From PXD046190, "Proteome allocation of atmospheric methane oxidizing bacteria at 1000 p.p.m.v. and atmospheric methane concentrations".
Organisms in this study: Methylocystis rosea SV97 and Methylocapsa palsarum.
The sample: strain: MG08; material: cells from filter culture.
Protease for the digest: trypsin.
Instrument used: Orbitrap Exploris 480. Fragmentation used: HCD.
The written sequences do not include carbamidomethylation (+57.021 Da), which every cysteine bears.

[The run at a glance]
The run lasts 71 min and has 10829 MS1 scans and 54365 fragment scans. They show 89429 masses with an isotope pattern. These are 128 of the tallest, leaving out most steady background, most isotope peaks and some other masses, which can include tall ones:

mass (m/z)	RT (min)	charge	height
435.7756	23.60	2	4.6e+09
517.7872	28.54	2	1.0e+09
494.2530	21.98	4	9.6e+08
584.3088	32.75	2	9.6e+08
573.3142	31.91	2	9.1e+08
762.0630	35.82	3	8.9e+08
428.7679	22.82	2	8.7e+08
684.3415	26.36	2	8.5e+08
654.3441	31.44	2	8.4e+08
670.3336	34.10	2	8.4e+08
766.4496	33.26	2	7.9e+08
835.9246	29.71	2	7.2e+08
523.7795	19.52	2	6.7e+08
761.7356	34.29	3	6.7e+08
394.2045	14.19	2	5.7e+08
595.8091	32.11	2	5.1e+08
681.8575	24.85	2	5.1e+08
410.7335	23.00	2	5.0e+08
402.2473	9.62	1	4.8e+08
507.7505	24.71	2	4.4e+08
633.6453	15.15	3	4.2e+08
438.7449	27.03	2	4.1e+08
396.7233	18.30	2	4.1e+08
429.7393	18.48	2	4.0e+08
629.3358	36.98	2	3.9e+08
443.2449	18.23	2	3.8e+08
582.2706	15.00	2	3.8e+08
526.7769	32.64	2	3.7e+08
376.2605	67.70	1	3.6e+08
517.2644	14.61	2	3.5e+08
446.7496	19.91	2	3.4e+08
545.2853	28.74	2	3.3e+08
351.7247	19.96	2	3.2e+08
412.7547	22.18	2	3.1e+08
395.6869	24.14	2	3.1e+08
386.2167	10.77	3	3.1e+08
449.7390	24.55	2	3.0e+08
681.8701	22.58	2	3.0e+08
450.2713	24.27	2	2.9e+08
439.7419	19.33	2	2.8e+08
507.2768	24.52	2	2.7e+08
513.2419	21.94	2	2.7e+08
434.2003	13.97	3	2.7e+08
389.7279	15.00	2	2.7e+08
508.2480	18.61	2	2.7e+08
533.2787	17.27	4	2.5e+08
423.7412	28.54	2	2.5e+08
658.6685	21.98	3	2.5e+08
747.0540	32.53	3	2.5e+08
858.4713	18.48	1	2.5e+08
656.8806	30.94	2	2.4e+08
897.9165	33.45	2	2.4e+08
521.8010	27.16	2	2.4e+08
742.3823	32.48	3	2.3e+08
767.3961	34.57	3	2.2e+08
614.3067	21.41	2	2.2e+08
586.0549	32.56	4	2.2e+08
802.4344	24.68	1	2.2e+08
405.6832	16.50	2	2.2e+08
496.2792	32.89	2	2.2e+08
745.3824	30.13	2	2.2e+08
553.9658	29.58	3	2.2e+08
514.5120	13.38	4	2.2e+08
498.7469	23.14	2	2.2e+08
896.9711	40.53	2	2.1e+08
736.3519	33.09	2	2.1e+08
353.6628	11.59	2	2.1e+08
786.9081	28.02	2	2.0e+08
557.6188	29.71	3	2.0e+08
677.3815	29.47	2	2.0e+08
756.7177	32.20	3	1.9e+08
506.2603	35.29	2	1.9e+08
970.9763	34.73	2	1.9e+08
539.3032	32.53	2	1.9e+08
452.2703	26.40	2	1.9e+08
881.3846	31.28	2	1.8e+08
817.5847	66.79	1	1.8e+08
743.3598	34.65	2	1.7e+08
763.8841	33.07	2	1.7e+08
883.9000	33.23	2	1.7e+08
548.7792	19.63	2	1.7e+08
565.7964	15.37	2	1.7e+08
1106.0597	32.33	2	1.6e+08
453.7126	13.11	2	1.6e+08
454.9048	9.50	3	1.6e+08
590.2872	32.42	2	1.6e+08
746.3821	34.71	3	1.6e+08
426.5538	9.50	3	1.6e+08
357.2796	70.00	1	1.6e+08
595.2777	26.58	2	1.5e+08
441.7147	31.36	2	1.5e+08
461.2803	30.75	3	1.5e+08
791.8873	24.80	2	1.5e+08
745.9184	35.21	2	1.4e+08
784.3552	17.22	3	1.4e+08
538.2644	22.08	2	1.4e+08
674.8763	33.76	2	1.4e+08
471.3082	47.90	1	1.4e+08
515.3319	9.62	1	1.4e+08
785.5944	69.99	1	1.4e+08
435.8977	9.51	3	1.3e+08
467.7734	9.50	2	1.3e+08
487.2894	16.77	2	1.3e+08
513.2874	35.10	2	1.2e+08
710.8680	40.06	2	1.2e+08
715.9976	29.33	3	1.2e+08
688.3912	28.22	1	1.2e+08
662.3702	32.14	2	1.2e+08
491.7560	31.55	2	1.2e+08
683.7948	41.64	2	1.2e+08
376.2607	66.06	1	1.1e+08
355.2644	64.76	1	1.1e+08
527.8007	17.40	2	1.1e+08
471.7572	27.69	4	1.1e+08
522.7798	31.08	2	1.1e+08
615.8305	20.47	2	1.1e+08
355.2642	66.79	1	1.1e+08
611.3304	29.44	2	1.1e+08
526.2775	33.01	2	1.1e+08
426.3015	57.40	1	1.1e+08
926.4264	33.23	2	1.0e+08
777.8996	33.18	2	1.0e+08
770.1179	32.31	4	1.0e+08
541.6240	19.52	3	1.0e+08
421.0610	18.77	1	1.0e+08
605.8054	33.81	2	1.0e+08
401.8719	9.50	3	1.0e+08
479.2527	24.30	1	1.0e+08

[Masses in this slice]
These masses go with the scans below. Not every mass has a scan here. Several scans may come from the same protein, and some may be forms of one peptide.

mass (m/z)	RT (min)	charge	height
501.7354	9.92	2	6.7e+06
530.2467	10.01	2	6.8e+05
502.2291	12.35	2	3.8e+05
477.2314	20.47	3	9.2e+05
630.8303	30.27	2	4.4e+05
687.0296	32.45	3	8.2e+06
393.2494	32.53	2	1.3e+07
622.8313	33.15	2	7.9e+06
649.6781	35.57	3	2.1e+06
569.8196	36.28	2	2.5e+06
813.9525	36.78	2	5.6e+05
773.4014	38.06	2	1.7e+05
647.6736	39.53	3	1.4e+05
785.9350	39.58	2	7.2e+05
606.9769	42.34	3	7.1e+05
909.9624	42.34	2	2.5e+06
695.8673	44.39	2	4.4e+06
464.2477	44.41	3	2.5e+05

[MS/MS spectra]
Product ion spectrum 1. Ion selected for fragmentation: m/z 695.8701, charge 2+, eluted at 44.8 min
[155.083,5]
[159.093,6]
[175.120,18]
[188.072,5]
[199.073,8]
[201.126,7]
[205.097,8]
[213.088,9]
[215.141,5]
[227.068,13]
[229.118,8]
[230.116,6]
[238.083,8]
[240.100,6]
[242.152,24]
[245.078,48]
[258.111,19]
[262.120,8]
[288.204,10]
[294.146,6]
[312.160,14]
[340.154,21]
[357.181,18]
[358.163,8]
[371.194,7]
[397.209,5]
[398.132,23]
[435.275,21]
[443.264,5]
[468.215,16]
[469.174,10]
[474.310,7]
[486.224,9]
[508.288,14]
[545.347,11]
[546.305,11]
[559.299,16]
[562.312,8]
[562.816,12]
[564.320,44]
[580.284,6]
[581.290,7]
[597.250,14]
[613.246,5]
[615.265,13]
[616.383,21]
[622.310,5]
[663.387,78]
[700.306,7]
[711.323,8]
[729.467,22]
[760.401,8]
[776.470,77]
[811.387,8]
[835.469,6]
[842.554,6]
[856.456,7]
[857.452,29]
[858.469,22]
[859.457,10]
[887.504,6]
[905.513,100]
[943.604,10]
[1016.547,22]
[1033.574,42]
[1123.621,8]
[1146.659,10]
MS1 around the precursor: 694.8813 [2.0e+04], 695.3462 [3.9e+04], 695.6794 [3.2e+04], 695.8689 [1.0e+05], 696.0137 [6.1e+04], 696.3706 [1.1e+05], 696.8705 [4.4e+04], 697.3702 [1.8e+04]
Potential peptides:
1. EDLQEIVEFLR: 0.99
Source protein: ATP-dependent zinc metalloprotease FtsH (ftsH, A0A1I3VY00)
Annotated peaks:
y(7)	905.513
y(5)	663.387
y(6)	776.470
b(2)	245.078
y(4)	564.320
y(8)	1033.574
LQ internal	242.152
y(8)-NH3	1016.547
y(3)	435.275
b(3)-H2O	340.154
QE internal	258.111
y(1)	175.120
DLQ internal	357.181
b(4)-H2O	468.215
y(8)-H2O++	508.288
b(5)-H2O	597.250
b(2)-H2O	227.068
b(5)	615.265
y(4)-H2O	546.305
y(2)	288.204
y(9)	1146.659
b(4)	486.224
b(6)-NH3	711.323
b(3)	358.163
DL internal	229.118
LQE internal	371.194
DL-CO internal	201.126
y(7)-H2O	887.504
QE-H2O internal	240.100
QE-CO internal	230.116

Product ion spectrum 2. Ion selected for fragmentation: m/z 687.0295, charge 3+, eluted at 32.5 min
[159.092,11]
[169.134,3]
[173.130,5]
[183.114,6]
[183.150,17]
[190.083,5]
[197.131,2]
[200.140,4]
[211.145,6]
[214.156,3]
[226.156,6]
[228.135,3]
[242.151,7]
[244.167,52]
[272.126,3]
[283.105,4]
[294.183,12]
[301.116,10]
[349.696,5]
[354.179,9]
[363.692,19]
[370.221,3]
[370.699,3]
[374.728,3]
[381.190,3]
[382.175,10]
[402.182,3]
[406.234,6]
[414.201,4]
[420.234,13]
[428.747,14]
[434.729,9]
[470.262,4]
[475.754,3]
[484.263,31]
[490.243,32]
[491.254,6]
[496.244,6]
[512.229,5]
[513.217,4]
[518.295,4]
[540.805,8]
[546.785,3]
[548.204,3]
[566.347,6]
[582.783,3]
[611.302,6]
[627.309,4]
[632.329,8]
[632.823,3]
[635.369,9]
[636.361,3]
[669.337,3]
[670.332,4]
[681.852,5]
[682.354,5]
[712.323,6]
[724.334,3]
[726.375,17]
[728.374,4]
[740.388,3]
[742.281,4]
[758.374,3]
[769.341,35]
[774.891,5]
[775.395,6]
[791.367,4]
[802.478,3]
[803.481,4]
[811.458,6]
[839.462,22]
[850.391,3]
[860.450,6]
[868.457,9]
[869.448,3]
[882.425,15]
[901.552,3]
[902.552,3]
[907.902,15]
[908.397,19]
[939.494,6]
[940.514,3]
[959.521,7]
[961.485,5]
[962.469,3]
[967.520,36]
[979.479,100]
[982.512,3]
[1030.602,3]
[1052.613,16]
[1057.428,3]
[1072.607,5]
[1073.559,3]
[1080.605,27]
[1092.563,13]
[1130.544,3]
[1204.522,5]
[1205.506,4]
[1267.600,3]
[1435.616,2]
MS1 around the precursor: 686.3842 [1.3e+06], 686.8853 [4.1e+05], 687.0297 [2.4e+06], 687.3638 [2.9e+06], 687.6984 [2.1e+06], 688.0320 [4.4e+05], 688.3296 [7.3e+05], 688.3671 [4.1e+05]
Potential peptides:
1. VGGRPICVQLPIGSESN(+0.98)FK: 0.95
Source protein: Elongation factor G (fusA, A0A3G8M7C7, Methylocystis rosea)
Annotated peaks:
y(9)	979.479
b(9)	967.520
y(7)	769.341
y(9)++	490.243
b(9)++	484.263
b(10)	1080.605
b(8)	839.462
PI-CO internal	183.150
a(10)	1052.613
y(8)	882.425
y(10)	1092.563
b(8)++	420.234
y(2)	294.183
b(10)++	540.805
QL internal	242.151
PI internal	211.145
y(4)	496.244
y(6)	712.323
VQ-CO internal	200.140
b(7)	740.388
b(4)	370.221
b(9)-NH3++	475.754
b(7)++	370.699
VQ internal	228.135
y(10)++	546.785
QL-CO internal	214.156

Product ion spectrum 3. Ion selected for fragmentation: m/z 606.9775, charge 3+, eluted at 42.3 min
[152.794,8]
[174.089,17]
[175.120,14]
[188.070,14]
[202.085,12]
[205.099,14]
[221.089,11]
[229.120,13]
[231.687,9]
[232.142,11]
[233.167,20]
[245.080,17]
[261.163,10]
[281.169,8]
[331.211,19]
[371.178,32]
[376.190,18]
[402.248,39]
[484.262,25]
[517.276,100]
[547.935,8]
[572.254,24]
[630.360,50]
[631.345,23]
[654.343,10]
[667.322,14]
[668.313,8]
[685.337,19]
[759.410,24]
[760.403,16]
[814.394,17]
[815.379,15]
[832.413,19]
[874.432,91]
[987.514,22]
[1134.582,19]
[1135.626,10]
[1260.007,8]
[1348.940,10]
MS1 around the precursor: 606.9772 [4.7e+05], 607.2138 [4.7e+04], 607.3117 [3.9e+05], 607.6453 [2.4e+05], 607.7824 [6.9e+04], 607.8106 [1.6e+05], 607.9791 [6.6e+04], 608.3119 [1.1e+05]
Potential peptides:
1. NSPCIIFIDEIDAVGR: 0.99
Source protein: ATP-dependent zinc metalloprotease FtsH (ftsH, A0A1I3VY00)
Annotated peaks:
y(5)	517.276
y(8)	874.432
y(6)	630.360
y(4)	402.248
PCI internal	371.178
PCII internal	484.262
b(5)	572.254
y(7)	759.410
y(9)	987.514
IF-CO internal	233.167
y(3)	331.211
b(7)	832.413
b(6)	685.337
y(10)	1134.582
FID internal	376.190
a(2)	174.089
b(7)-H2O	814.394
DE internal	245.080
b(7)-NH3	815.379
y(1)	175.120
b(6)-H2O	667.322
ID internal	229.120
b(2)	202.085
y(2)	232.142
IF internal	261.163
b(6)-NH3	668.313

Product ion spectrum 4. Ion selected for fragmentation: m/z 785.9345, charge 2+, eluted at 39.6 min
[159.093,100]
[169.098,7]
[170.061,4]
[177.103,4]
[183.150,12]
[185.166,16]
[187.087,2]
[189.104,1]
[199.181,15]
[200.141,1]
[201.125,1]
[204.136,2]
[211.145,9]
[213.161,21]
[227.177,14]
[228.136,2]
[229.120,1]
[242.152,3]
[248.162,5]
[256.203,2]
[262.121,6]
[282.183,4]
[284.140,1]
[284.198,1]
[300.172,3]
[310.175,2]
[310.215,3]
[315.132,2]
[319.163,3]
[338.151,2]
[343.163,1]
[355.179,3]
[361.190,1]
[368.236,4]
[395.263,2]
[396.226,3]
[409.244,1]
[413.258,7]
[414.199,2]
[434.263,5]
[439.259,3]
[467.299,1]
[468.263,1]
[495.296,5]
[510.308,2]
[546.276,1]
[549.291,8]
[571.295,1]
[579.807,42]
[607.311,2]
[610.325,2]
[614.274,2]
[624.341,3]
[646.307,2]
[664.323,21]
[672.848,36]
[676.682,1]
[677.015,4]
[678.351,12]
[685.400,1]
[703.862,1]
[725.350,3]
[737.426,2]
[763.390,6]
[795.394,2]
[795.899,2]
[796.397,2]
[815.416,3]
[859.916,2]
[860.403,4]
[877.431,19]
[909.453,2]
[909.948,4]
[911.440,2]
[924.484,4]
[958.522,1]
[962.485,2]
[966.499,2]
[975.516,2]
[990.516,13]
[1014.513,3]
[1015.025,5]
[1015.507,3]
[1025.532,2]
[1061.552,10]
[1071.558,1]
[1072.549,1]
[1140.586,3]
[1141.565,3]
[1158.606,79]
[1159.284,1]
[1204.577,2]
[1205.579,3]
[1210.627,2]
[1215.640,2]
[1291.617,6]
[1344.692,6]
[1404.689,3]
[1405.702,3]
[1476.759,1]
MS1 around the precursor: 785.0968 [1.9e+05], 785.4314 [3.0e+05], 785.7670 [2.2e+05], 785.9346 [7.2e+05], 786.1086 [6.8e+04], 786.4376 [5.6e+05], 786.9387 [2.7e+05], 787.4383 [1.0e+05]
Potential peptides:
1. LLWPAINVN(+0.98)DSVTK: 0.99
Source protein: Adenosylhomocysteinase (ahcY, A0A1I3XGZ6)
Annotated peaks:
imm W	159.093
y(11)	1158.606
y(11)++	579.807
y(12)++	672.848
y(6)	664.323
y(8)	877.431
a(2)	199.181
b(2)	227.177
y(9)	990.516
y(10)	1061.552
y(5)	549.291
b(3)	413.258
PA internal	169.098
y(7)	763.390
y(12)	1344.692
y(2)	248.162
y(4)	434.263
PAINV internal	495.296
PAI internal	282.183
y(8)-NH3	860.403
WPA internal	355.179
y(11)-H2O	1140.586
LW internal	300.172
PAIN internal	396.226
y(6)-H2O	646.307
b(4)	510.308
PAINVN(+0.98) internal	610.325
IN internal	228.136
y(11)-NH3++	571.295
WP internal	284.140
IN-CO internal	200.141
VT internal	201.125
LWPA internal	468.263

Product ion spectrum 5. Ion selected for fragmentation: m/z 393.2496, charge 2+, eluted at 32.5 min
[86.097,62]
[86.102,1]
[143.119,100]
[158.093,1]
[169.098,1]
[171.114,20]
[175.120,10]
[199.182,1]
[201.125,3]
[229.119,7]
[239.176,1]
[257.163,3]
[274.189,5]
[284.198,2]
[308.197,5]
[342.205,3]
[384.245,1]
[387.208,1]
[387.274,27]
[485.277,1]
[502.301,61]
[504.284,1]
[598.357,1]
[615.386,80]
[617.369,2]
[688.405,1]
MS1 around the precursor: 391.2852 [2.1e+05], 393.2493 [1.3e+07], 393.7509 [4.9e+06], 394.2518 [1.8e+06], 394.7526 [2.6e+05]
Potential peptides:
1. GIIDLVR: 0.95
Source protein: Elongation factor G (fusA, A0A3G8M7C7, Methylocystis rosea)
Annotated peaks:
a(2)	143.119
y(5)	615.386
imm L/I	86.097
y(4)	502.301
y(3)	387.274
b(2)	171.114
y(1)	175.120
ID internal	229.119
y(5)++	308.197
y(2)	274.189
ID-CO internal	201.125
y(2)-NH3	257.163
IID internal	342.205
b(3)	284.198
y(5)-NH3	598.357
y(1)-NH3	158.093
precursor-H2O++	384.245
y(4)-NH3	485.277

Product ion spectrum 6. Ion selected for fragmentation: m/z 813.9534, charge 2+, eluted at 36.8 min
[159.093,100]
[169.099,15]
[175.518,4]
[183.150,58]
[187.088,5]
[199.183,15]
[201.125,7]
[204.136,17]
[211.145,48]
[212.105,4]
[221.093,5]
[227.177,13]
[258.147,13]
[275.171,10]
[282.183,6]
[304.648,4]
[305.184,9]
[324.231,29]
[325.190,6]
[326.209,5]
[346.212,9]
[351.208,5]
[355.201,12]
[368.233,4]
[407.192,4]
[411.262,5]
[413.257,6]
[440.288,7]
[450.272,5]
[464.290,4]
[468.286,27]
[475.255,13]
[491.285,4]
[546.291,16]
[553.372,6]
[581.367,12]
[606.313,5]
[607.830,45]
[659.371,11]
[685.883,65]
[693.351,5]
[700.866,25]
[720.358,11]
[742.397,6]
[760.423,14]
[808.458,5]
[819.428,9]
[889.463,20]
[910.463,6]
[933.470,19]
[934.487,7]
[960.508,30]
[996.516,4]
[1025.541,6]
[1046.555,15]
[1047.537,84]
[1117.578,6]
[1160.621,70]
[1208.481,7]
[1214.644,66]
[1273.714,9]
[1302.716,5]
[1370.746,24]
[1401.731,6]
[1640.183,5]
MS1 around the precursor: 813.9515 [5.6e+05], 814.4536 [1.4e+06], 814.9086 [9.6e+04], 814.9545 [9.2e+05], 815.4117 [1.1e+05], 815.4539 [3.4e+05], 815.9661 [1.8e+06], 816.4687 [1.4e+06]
Potential peptides: no confident match

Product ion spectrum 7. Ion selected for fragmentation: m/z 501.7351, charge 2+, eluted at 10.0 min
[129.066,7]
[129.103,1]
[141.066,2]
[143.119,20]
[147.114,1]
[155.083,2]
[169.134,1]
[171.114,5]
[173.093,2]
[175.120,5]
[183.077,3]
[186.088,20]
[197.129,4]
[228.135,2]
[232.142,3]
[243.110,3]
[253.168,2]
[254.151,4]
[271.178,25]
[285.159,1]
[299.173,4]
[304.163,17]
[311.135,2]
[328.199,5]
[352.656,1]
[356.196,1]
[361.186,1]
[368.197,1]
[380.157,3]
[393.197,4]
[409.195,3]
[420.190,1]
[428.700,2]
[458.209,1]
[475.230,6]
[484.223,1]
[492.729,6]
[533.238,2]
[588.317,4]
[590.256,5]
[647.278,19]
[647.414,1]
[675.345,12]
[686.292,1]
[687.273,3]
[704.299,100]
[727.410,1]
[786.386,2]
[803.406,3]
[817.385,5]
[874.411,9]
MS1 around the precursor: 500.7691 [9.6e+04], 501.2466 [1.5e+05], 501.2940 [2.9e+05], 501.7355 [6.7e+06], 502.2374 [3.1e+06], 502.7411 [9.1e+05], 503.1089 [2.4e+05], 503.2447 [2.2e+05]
Potential peptides:
1. GAGLGGGNDER: 0.99
Source protein: ATP-dependent zinc metalloprotease FtsH (ftsH, A0A1I3VY00)
Annotated peaks:
y(7)	704.299
a(4)	271.178
b(3)	186.088
GL-CO internal	143.119
y(6)	647.278
y(2)	304.163
y(9)	874.411
b(2)	129.066
precursor-H2O++	492.729
GL internal	171.114
y(5)	590.256
y(1)	175.120
a(5)	328.199
y(8)	817.385
b(4)	299.173
y(7)-NH3	687.273
y(8)++	409.195
y(4)	533.238
GLG internal	228.135
y(9)-H2O++	428.700
GLGG internal	285.159
b(5)	356.196
y(7)++	352.656
y(7)-H2O	686.292

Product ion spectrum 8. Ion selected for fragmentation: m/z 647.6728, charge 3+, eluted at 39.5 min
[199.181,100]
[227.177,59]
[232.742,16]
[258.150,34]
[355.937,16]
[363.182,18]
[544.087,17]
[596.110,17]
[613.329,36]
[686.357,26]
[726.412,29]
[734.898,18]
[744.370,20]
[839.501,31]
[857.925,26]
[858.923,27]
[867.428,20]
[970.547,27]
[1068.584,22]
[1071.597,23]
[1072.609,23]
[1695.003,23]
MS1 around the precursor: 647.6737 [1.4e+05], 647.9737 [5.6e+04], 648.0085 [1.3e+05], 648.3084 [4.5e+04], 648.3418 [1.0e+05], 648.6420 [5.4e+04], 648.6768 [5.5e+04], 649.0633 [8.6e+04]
Potential peptides:
1. LILDDGGDATMLIHLGMR: 0.90
Source protein: Adenosylhomocysteinase (ahcY, A0A1I3XGZ6)
Annotated peaks:
a(2)	199.181
b(2)	227.177
y(5)	613.329
y(7)	839.501
y(6)	726.412
y(8)	970.547
y(16)++	857.925
y(13)++	686.357
y(9) M+1	1072.609
y(9)	1071.597
y(3)	363.182

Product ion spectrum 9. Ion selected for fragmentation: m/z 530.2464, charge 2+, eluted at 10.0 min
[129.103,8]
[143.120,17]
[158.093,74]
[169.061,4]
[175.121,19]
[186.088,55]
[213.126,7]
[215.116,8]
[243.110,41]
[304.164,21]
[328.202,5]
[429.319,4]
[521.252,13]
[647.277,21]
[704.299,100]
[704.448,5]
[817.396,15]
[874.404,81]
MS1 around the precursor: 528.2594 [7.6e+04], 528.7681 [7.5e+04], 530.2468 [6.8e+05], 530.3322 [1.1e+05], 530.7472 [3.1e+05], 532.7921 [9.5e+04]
Potential peptides: no reliable match

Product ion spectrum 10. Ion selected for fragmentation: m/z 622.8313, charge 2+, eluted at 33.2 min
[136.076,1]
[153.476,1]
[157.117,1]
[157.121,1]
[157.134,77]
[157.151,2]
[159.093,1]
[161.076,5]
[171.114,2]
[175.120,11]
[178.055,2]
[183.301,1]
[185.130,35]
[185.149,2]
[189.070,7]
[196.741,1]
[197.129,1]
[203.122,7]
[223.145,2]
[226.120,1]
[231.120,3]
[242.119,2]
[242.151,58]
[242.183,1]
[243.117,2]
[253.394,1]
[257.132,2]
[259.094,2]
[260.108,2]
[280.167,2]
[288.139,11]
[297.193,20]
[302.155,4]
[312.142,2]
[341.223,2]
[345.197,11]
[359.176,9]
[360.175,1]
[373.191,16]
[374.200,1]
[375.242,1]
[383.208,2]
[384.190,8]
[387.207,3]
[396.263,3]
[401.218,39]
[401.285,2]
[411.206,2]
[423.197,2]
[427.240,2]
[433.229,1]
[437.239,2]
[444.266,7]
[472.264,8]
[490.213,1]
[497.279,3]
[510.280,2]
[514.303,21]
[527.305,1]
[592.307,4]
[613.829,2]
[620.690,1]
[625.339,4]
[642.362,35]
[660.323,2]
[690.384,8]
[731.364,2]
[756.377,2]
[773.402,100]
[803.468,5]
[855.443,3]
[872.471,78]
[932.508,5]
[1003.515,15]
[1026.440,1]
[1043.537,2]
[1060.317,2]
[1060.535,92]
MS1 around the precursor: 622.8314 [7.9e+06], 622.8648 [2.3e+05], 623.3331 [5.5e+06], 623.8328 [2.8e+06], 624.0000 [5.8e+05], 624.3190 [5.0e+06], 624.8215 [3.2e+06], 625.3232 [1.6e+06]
Potential peptides:
1. ALGMVMQLPER: 0.99
Source protein: ATP-dependent zinc metalloprotease FtsH (ftsH, A0A1I3VY00)
Annotated peaks:
y(6)	773.402
y(9)	1060.535
y(7)	872.471
a(2)	157.134
b(3)	242.151
y(3)	401.218
b(2)	185.130
y(5)	642.362
y(4)	514.303
b(4)	373.191
y(8)	1003.515
GMV internal	288.139
a(4)	345.197
y(1)	175.120
VMQ internal	359.176
b(5)	472.264
y(3)-NH3	384.190
GM internal	189.070
MV-CO internal	203.122
a(5)	444.266
GM-CO internal	161.076
y(5)-NH3	625.339
LGM internal	302.155
y(6)++	387.207
MV internal	231.120
y(4)-NH3	497.279
y(7)-NH3	855.443
y(6)-NH3	756.377
MQ internal	260.108
LG internal	171.114
y(3)-H2O	383.208
b(7)	731.364
precursor-H2O++	613.829

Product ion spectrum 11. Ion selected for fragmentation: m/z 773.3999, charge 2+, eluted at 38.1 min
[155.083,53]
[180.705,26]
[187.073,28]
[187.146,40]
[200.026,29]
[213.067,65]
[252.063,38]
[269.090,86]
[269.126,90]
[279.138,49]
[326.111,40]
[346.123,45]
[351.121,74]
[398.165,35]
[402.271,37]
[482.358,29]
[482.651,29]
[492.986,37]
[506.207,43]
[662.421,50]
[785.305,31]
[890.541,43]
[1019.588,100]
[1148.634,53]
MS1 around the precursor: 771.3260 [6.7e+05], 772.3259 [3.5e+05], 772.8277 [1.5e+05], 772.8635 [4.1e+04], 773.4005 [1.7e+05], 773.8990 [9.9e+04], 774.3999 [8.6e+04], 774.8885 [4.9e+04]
Potential peptides:
1. PGNEEEEVLFAAIK: 0.99
Source protein: Adenosylhomocysteinase (ahcY, A0A1I3XGZ6)
Annotated peaks:
y(9)	1019.588
b(3)	269.126
b(2)	155.083
y(10)	1148.634
y(6)	662.421
y(8)	890.541
y(4)	402.271
b(4)	398.165
b(7)	785.305

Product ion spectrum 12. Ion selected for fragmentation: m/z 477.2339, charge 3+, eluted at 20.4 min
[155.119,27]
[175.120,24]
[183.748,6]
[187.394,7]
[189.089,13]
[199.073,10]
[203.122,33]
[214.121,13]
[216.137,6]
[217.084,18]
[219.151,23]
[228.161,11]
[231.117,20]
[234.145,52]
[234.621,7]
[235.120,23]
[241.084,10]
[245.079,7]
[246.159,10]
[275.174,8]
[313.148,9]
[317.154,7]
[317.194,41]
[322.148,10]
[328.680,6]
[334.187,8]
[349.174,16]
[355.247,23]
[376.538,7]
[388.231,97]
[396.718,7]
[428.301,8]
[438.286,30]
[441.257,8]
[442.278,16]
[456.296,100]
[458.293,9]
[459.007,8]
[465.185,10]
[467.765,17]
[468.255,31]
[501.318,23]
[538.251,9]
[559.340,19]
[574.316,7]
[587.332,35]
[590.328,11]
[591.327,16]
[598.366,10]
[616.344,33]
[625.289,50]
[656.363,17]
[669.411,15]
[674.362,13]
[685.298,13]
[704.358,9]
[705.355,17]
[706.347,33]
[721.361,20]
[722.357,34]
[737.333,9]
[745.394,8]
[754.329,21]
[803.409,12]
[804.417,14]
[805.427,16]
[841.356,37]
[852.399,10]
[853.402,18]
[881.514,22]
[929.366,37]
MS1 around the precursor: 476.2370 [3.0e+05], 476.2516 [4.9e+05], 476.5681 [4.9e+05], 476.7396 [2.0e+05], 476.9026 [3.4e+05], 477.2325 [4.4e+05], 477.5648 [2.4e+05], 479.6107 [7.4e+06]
Potential peptides:
1. RVVTM(+15.99)AEFEDSK via the M+2 peak: 0.90
Source protein: ATP-dependent zinc metalloprotease FtsH (ftsH, A0A1I3VY00)
Annotated peaks:
b(4)	456.296
y(2)	234.145
y(5)	625.289
b(4)-H2O	438.286
b(3)	355.247
y(6)	754.329
b(6)-H2O	656.363
y(3)	349.174
b(7) M+2	805.427
b(7) M+1	804.417
b(6)	674.362
b(7)	803.409
y(5)++	313.148
a(4)	428.301
b(6)-H2O++	328.680
y(2)-H2O	216.137

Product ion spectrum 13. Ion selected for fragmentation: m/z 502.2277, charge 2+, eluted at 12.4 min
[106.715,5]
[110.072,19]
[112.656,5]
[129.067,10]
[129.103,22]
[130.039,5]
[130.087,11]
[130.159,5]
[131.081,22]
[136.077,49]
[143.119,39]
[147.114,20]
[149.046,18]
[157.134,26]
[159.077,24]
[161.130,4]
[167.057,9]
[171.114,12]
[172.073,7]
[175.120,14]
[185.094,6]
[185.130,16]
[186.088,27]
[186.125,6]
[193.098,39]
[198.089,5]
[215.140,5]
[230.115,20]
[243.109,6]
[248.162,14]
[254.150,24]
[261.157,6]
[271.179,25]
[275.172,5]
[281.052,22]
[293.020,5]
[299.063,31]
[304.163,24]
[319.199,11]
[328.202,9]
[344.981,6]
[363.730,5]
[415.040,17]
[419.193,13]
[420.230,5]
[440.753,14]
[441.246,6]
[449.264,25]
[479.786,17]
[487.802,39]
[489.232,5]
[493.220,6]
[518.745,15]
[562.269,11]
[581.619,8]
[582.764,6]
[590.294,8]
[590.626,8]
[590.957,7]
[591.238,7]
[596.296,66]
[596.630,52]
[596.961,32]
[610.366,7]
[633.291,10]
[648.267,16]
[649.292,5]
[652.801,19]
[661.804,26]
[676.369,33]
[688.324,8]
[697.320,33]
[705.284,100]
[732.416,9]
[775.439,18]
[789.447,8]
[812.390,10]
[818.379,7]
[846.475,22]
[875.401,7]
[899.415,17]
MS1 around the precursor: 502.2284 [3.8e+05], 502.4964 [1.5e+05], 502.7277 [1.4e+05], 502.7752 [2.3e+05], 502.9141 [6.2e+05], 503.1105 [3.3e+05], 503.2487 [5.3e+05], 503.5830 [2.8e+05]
Against scan 7, this peptide measures about 0.99 Da heavier. The peaks in common include that scan's b(2), b(3), y(1) and y(2). Shifted by that mass: that scan's y(5) to 591.238, y(6) to 648.267, y(7) to 705.284, y(8) to 818.379, y(9) to 875.401.
Potential peptides:
1. GAGLGGGN(+0.98)DER: 0.98
Source protein: ATP-dependent zinc metalloprotease FtsH (ftsH, A0A1I3VY00)
Annotated peaks:
y(7)	705.284
b(3)	186.088
y(2)	304.163
y(6)	648.267
y(1)	175.120
y(3)	419.193
b(2)	129.067
y(5)	591.238
y(9)	875.401
y(8)	818.379
precursor-H2O++	493.220

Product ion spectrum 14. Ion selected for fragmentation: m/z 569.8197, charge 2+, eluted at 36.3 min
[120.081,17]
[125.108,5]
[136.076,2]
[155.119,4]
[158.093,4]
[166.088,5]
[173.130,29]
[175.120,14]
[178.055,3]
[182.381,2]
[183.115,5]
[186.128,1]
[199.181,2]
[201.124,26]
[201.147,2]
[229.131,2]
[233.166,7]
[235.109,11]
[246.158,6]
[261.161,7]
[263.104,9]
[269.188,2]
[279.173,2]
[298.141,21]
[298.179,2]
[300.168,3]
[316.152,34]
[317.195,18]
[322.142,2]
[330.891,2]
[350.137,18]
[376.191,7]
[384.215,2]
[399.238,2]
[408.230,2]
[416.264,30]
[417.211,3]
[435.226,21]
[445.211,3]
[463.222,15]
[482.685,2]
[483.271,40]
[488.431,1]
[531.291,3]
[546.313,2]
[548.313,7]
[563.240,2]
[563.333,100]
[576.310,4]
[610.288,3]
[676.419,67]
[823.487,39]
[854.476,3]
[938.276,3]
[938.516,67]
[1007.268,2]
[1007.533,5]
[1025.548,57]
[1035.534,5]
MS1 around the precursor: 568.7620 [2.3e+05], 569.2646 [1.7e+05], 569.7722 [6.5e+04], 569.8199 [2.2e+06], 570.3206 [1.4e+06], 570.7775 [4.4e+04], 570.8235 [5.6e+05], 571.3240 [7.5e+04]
Potential peptides:
1. LSDFLFVAAR: 0.99
Source protein: Corrinoid adenosyltransferase (SAMN05444581_11522, A0A1I4BHY9)
Annotated peaks:
y(5)	563.333
y(6)	676.419
y(8)	938.516
y(9)	1025.548
y(7)	823.487
b(3)	316.152
y(4)	416.264
a(2)	173.130
b(2)	201.124
b(3)-H2O	298.141
a(4)	435.226
y(3)	317.195
SDF internal	350.137
imm F	120.081
b(4)	463.222
y(1)	175.120
DF-CO internal	235.109
DF internal	263.104
FL internal	261.161
FL-CO internal	233.166
DFL internal	376.191
a(5)	548.313
y(2)	246.158
y(9)-H2O	1007.533
b(2)-H2O	183.115
b(5)	576.310
y(1)-NH3	158.093
b(4)-H2O	445.211
y(3)-NH3	300.168
y(2)-NH3	229.131
FLF internal	408.230
y(4)-NH3	399.238

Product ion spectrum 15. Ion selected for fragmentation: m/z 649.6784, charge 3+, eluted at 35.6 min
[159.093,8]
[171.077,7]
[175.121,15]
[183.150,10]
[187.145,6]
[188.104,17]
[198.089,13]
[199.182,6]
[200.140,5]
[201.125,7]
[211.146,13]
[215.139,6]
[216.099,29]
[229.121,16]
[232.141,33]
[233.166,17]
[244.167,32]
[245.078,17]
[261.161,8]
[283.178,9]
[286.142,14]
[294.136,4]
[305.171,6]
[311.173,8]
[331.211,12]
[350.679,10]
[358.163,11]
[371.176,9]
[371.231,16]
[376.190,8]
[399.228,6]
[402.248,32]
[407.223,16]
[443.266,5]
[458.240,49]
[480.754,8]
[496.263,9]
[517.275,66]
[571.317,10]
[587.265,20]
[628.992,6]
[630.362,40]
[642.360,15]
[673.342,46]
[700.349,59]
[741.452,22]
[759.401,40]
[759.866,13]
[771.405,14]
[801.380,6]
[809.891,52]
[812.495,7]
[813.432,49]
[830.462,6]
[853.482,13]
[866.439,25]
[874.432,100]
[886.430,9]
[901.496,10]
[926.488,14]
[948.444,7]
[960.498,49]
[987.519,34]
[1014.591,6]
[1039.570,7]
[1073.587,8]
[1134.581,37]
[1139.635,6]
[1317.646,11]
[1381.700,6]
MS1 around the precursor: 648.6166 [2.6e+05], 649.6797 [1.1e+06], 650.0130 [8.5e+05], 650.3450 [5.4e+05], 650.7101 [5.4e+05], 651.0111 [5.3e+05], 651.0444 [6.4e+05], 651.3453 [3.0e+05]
Compared with scan 3, the neutral mass is about 128.10 Da heavier. Recurring here: that scan's y(3), y(4), y(5), y(6), y(7), y(8), y(9) and y(10). Moved by the same mass: that scan's b(5) to 700.349 (b(6) here), b(6) to 813.432 (b(7) here), b(7) to 960.498 (b(8) here).
Potential peptides:
1. KNSPCIIFIDEIDAVGR: 0.99
Source protein: ATP-dependent zinc metalloprotease FtsH (ftsH, A0A1I3VY00)
Annotated peaks:
y(8)	874.432
y(5)	517.275
b(6)	700.349
b(8)	960.498
b(7)	813.432
y(7)	759.401
y(6)	630.362
y(10)	1134.581
y(9)	987.519
y(2)	232.141
y(4)	402.248
b(5)	587.265
DE internal	245.078
IF-CO internal	233.166
b(7)++	407.223
ID internal	229.121
y(1)	175.121
DAV internal	286.142
y(3)	331.211
IDE internal	358.163
b(11)	1317.646
b(6)++	350.679
PCI internal	371.176
IF internal	261.161
FID internal	376.190
b(8)++	480.754
b(9)	1073.587
ID-CO internal	201.125
IDAV internal	399.228
b(5)++	294.136

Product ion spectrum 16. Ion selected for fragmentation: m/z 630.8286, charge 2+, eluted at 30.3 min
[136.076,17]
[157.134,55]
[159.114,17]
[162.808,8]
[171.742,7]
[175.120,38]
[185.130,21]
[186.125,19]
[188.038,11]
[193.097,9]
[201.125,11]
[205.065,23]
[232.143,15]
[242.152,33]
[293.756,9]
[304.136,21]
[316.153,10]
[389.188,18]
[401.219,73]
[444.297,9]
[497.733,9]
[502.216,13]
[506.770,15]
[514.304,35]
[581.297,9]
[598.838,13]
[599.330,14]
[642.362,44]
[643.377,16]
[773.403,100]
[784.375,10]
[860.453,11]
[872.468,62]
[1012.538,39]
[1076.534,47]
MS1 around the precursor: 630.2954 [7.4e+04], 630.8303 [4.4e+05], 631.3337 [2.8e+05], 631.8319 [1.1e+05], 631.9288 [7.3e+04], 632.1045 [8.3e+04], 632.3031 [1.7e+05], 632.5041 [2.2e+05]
Against scan 10, this peptide measures about 15.99 Da heavier. The peaks in common include scan 10's b(2), b(3), y(1), y(3), y(4), y(5), y(6) and y(7). Moved by the same mass: scan 10's b(4) to 389.188, y(9) to 1076.534.
Potential peptides:
1. ALGM(+15.99)VMQLPER: 0.99
Source protein: ATP-dependent zinc metalloprotease FtsH (ftsH, A0A1I3VY00)
Annotated peaks:
y(6)	773.403
y(3)	401.219
y(7)	872.468
a(2)	157.134
y(9)	1076.534
y(5)	642.362
y(9)-CH4SO	1012.538
y(1)	175.120
y(4)	514.304
b(3)	242.152
GM(+15.99) internal	205.065
b(2)	185.130
GM(+15.99)V internal	304.136
b(4)	389.188

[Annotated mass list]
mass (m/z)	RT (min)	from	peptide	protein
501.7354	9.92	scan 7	GAGLGGGNDER	ftsH
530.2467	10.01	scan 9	unassigned	-
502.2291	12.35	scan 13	GAGLGGGN(+0.98)DER	ftsH
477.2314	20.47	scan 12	RVVTM(+15.99)AEFEDSK via the M+2 peak	ftsH
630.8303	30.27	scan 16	ALGM(+15.99)VMQLPER	ftsH
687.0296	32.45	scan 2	VGGRPICVQLPIGSESN(+0.98)FK	fusA
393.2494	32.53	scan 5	GIIDLVR	fusA
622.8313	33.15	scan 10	ALGMVMQLPER	ftsH
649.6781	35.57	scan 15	KNSPCIIFIDEIDAVGR	ftsH
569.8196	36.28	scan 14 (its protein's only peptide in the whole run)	LSDFLFVAAR	Corrinoid adenosyltransferase (A0A1I4BHY9) (rests on one peptide)
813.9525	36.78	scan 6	unassigned	-
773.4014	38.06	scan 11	PGNEEEEVLFAAIK	ahcY
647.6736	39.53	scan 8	LILDDGGDATMLIHLGMR	ahcY
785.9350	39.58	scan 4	LLWPAINVN(+0.98)DSVTK	ahcY
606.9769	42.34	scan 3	NSPCIIFIDEIDAVGR	ftsH
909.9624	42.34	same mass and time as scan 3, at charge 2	NSPCIIFIDEIDAVGR	ftsH
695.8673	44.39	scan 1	EDLQEIVEFLR	ftsH
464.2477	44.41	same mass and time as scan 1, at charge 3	EDLQEIVEFLR	ftsH

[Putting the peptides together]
- Scans 1, 3, 7, 10, 12, 13, 15 and 16: 6 peptides of ATP-dependent zinc metalloprotease FtsH (ftsH, A0A1I3VY00). These scans cover residues 166-176, 246-262, 265-275, 382-393 and 446-456 of its 642 residues.
- Scans 2 and 5: 2 peptides of Elongation factor G (fusA, A0A3G8M7C7, Methylocystis rosea). These scans cover residues 155-180 of its 691 residues.
- Scans 4, 8 and 11: 3 peptides of Adenosylhomocysteinase (ahcY, A0A1I3XGZ6). These scans cover residues 129-146, 158-171 and 211-224 of its 468 residues.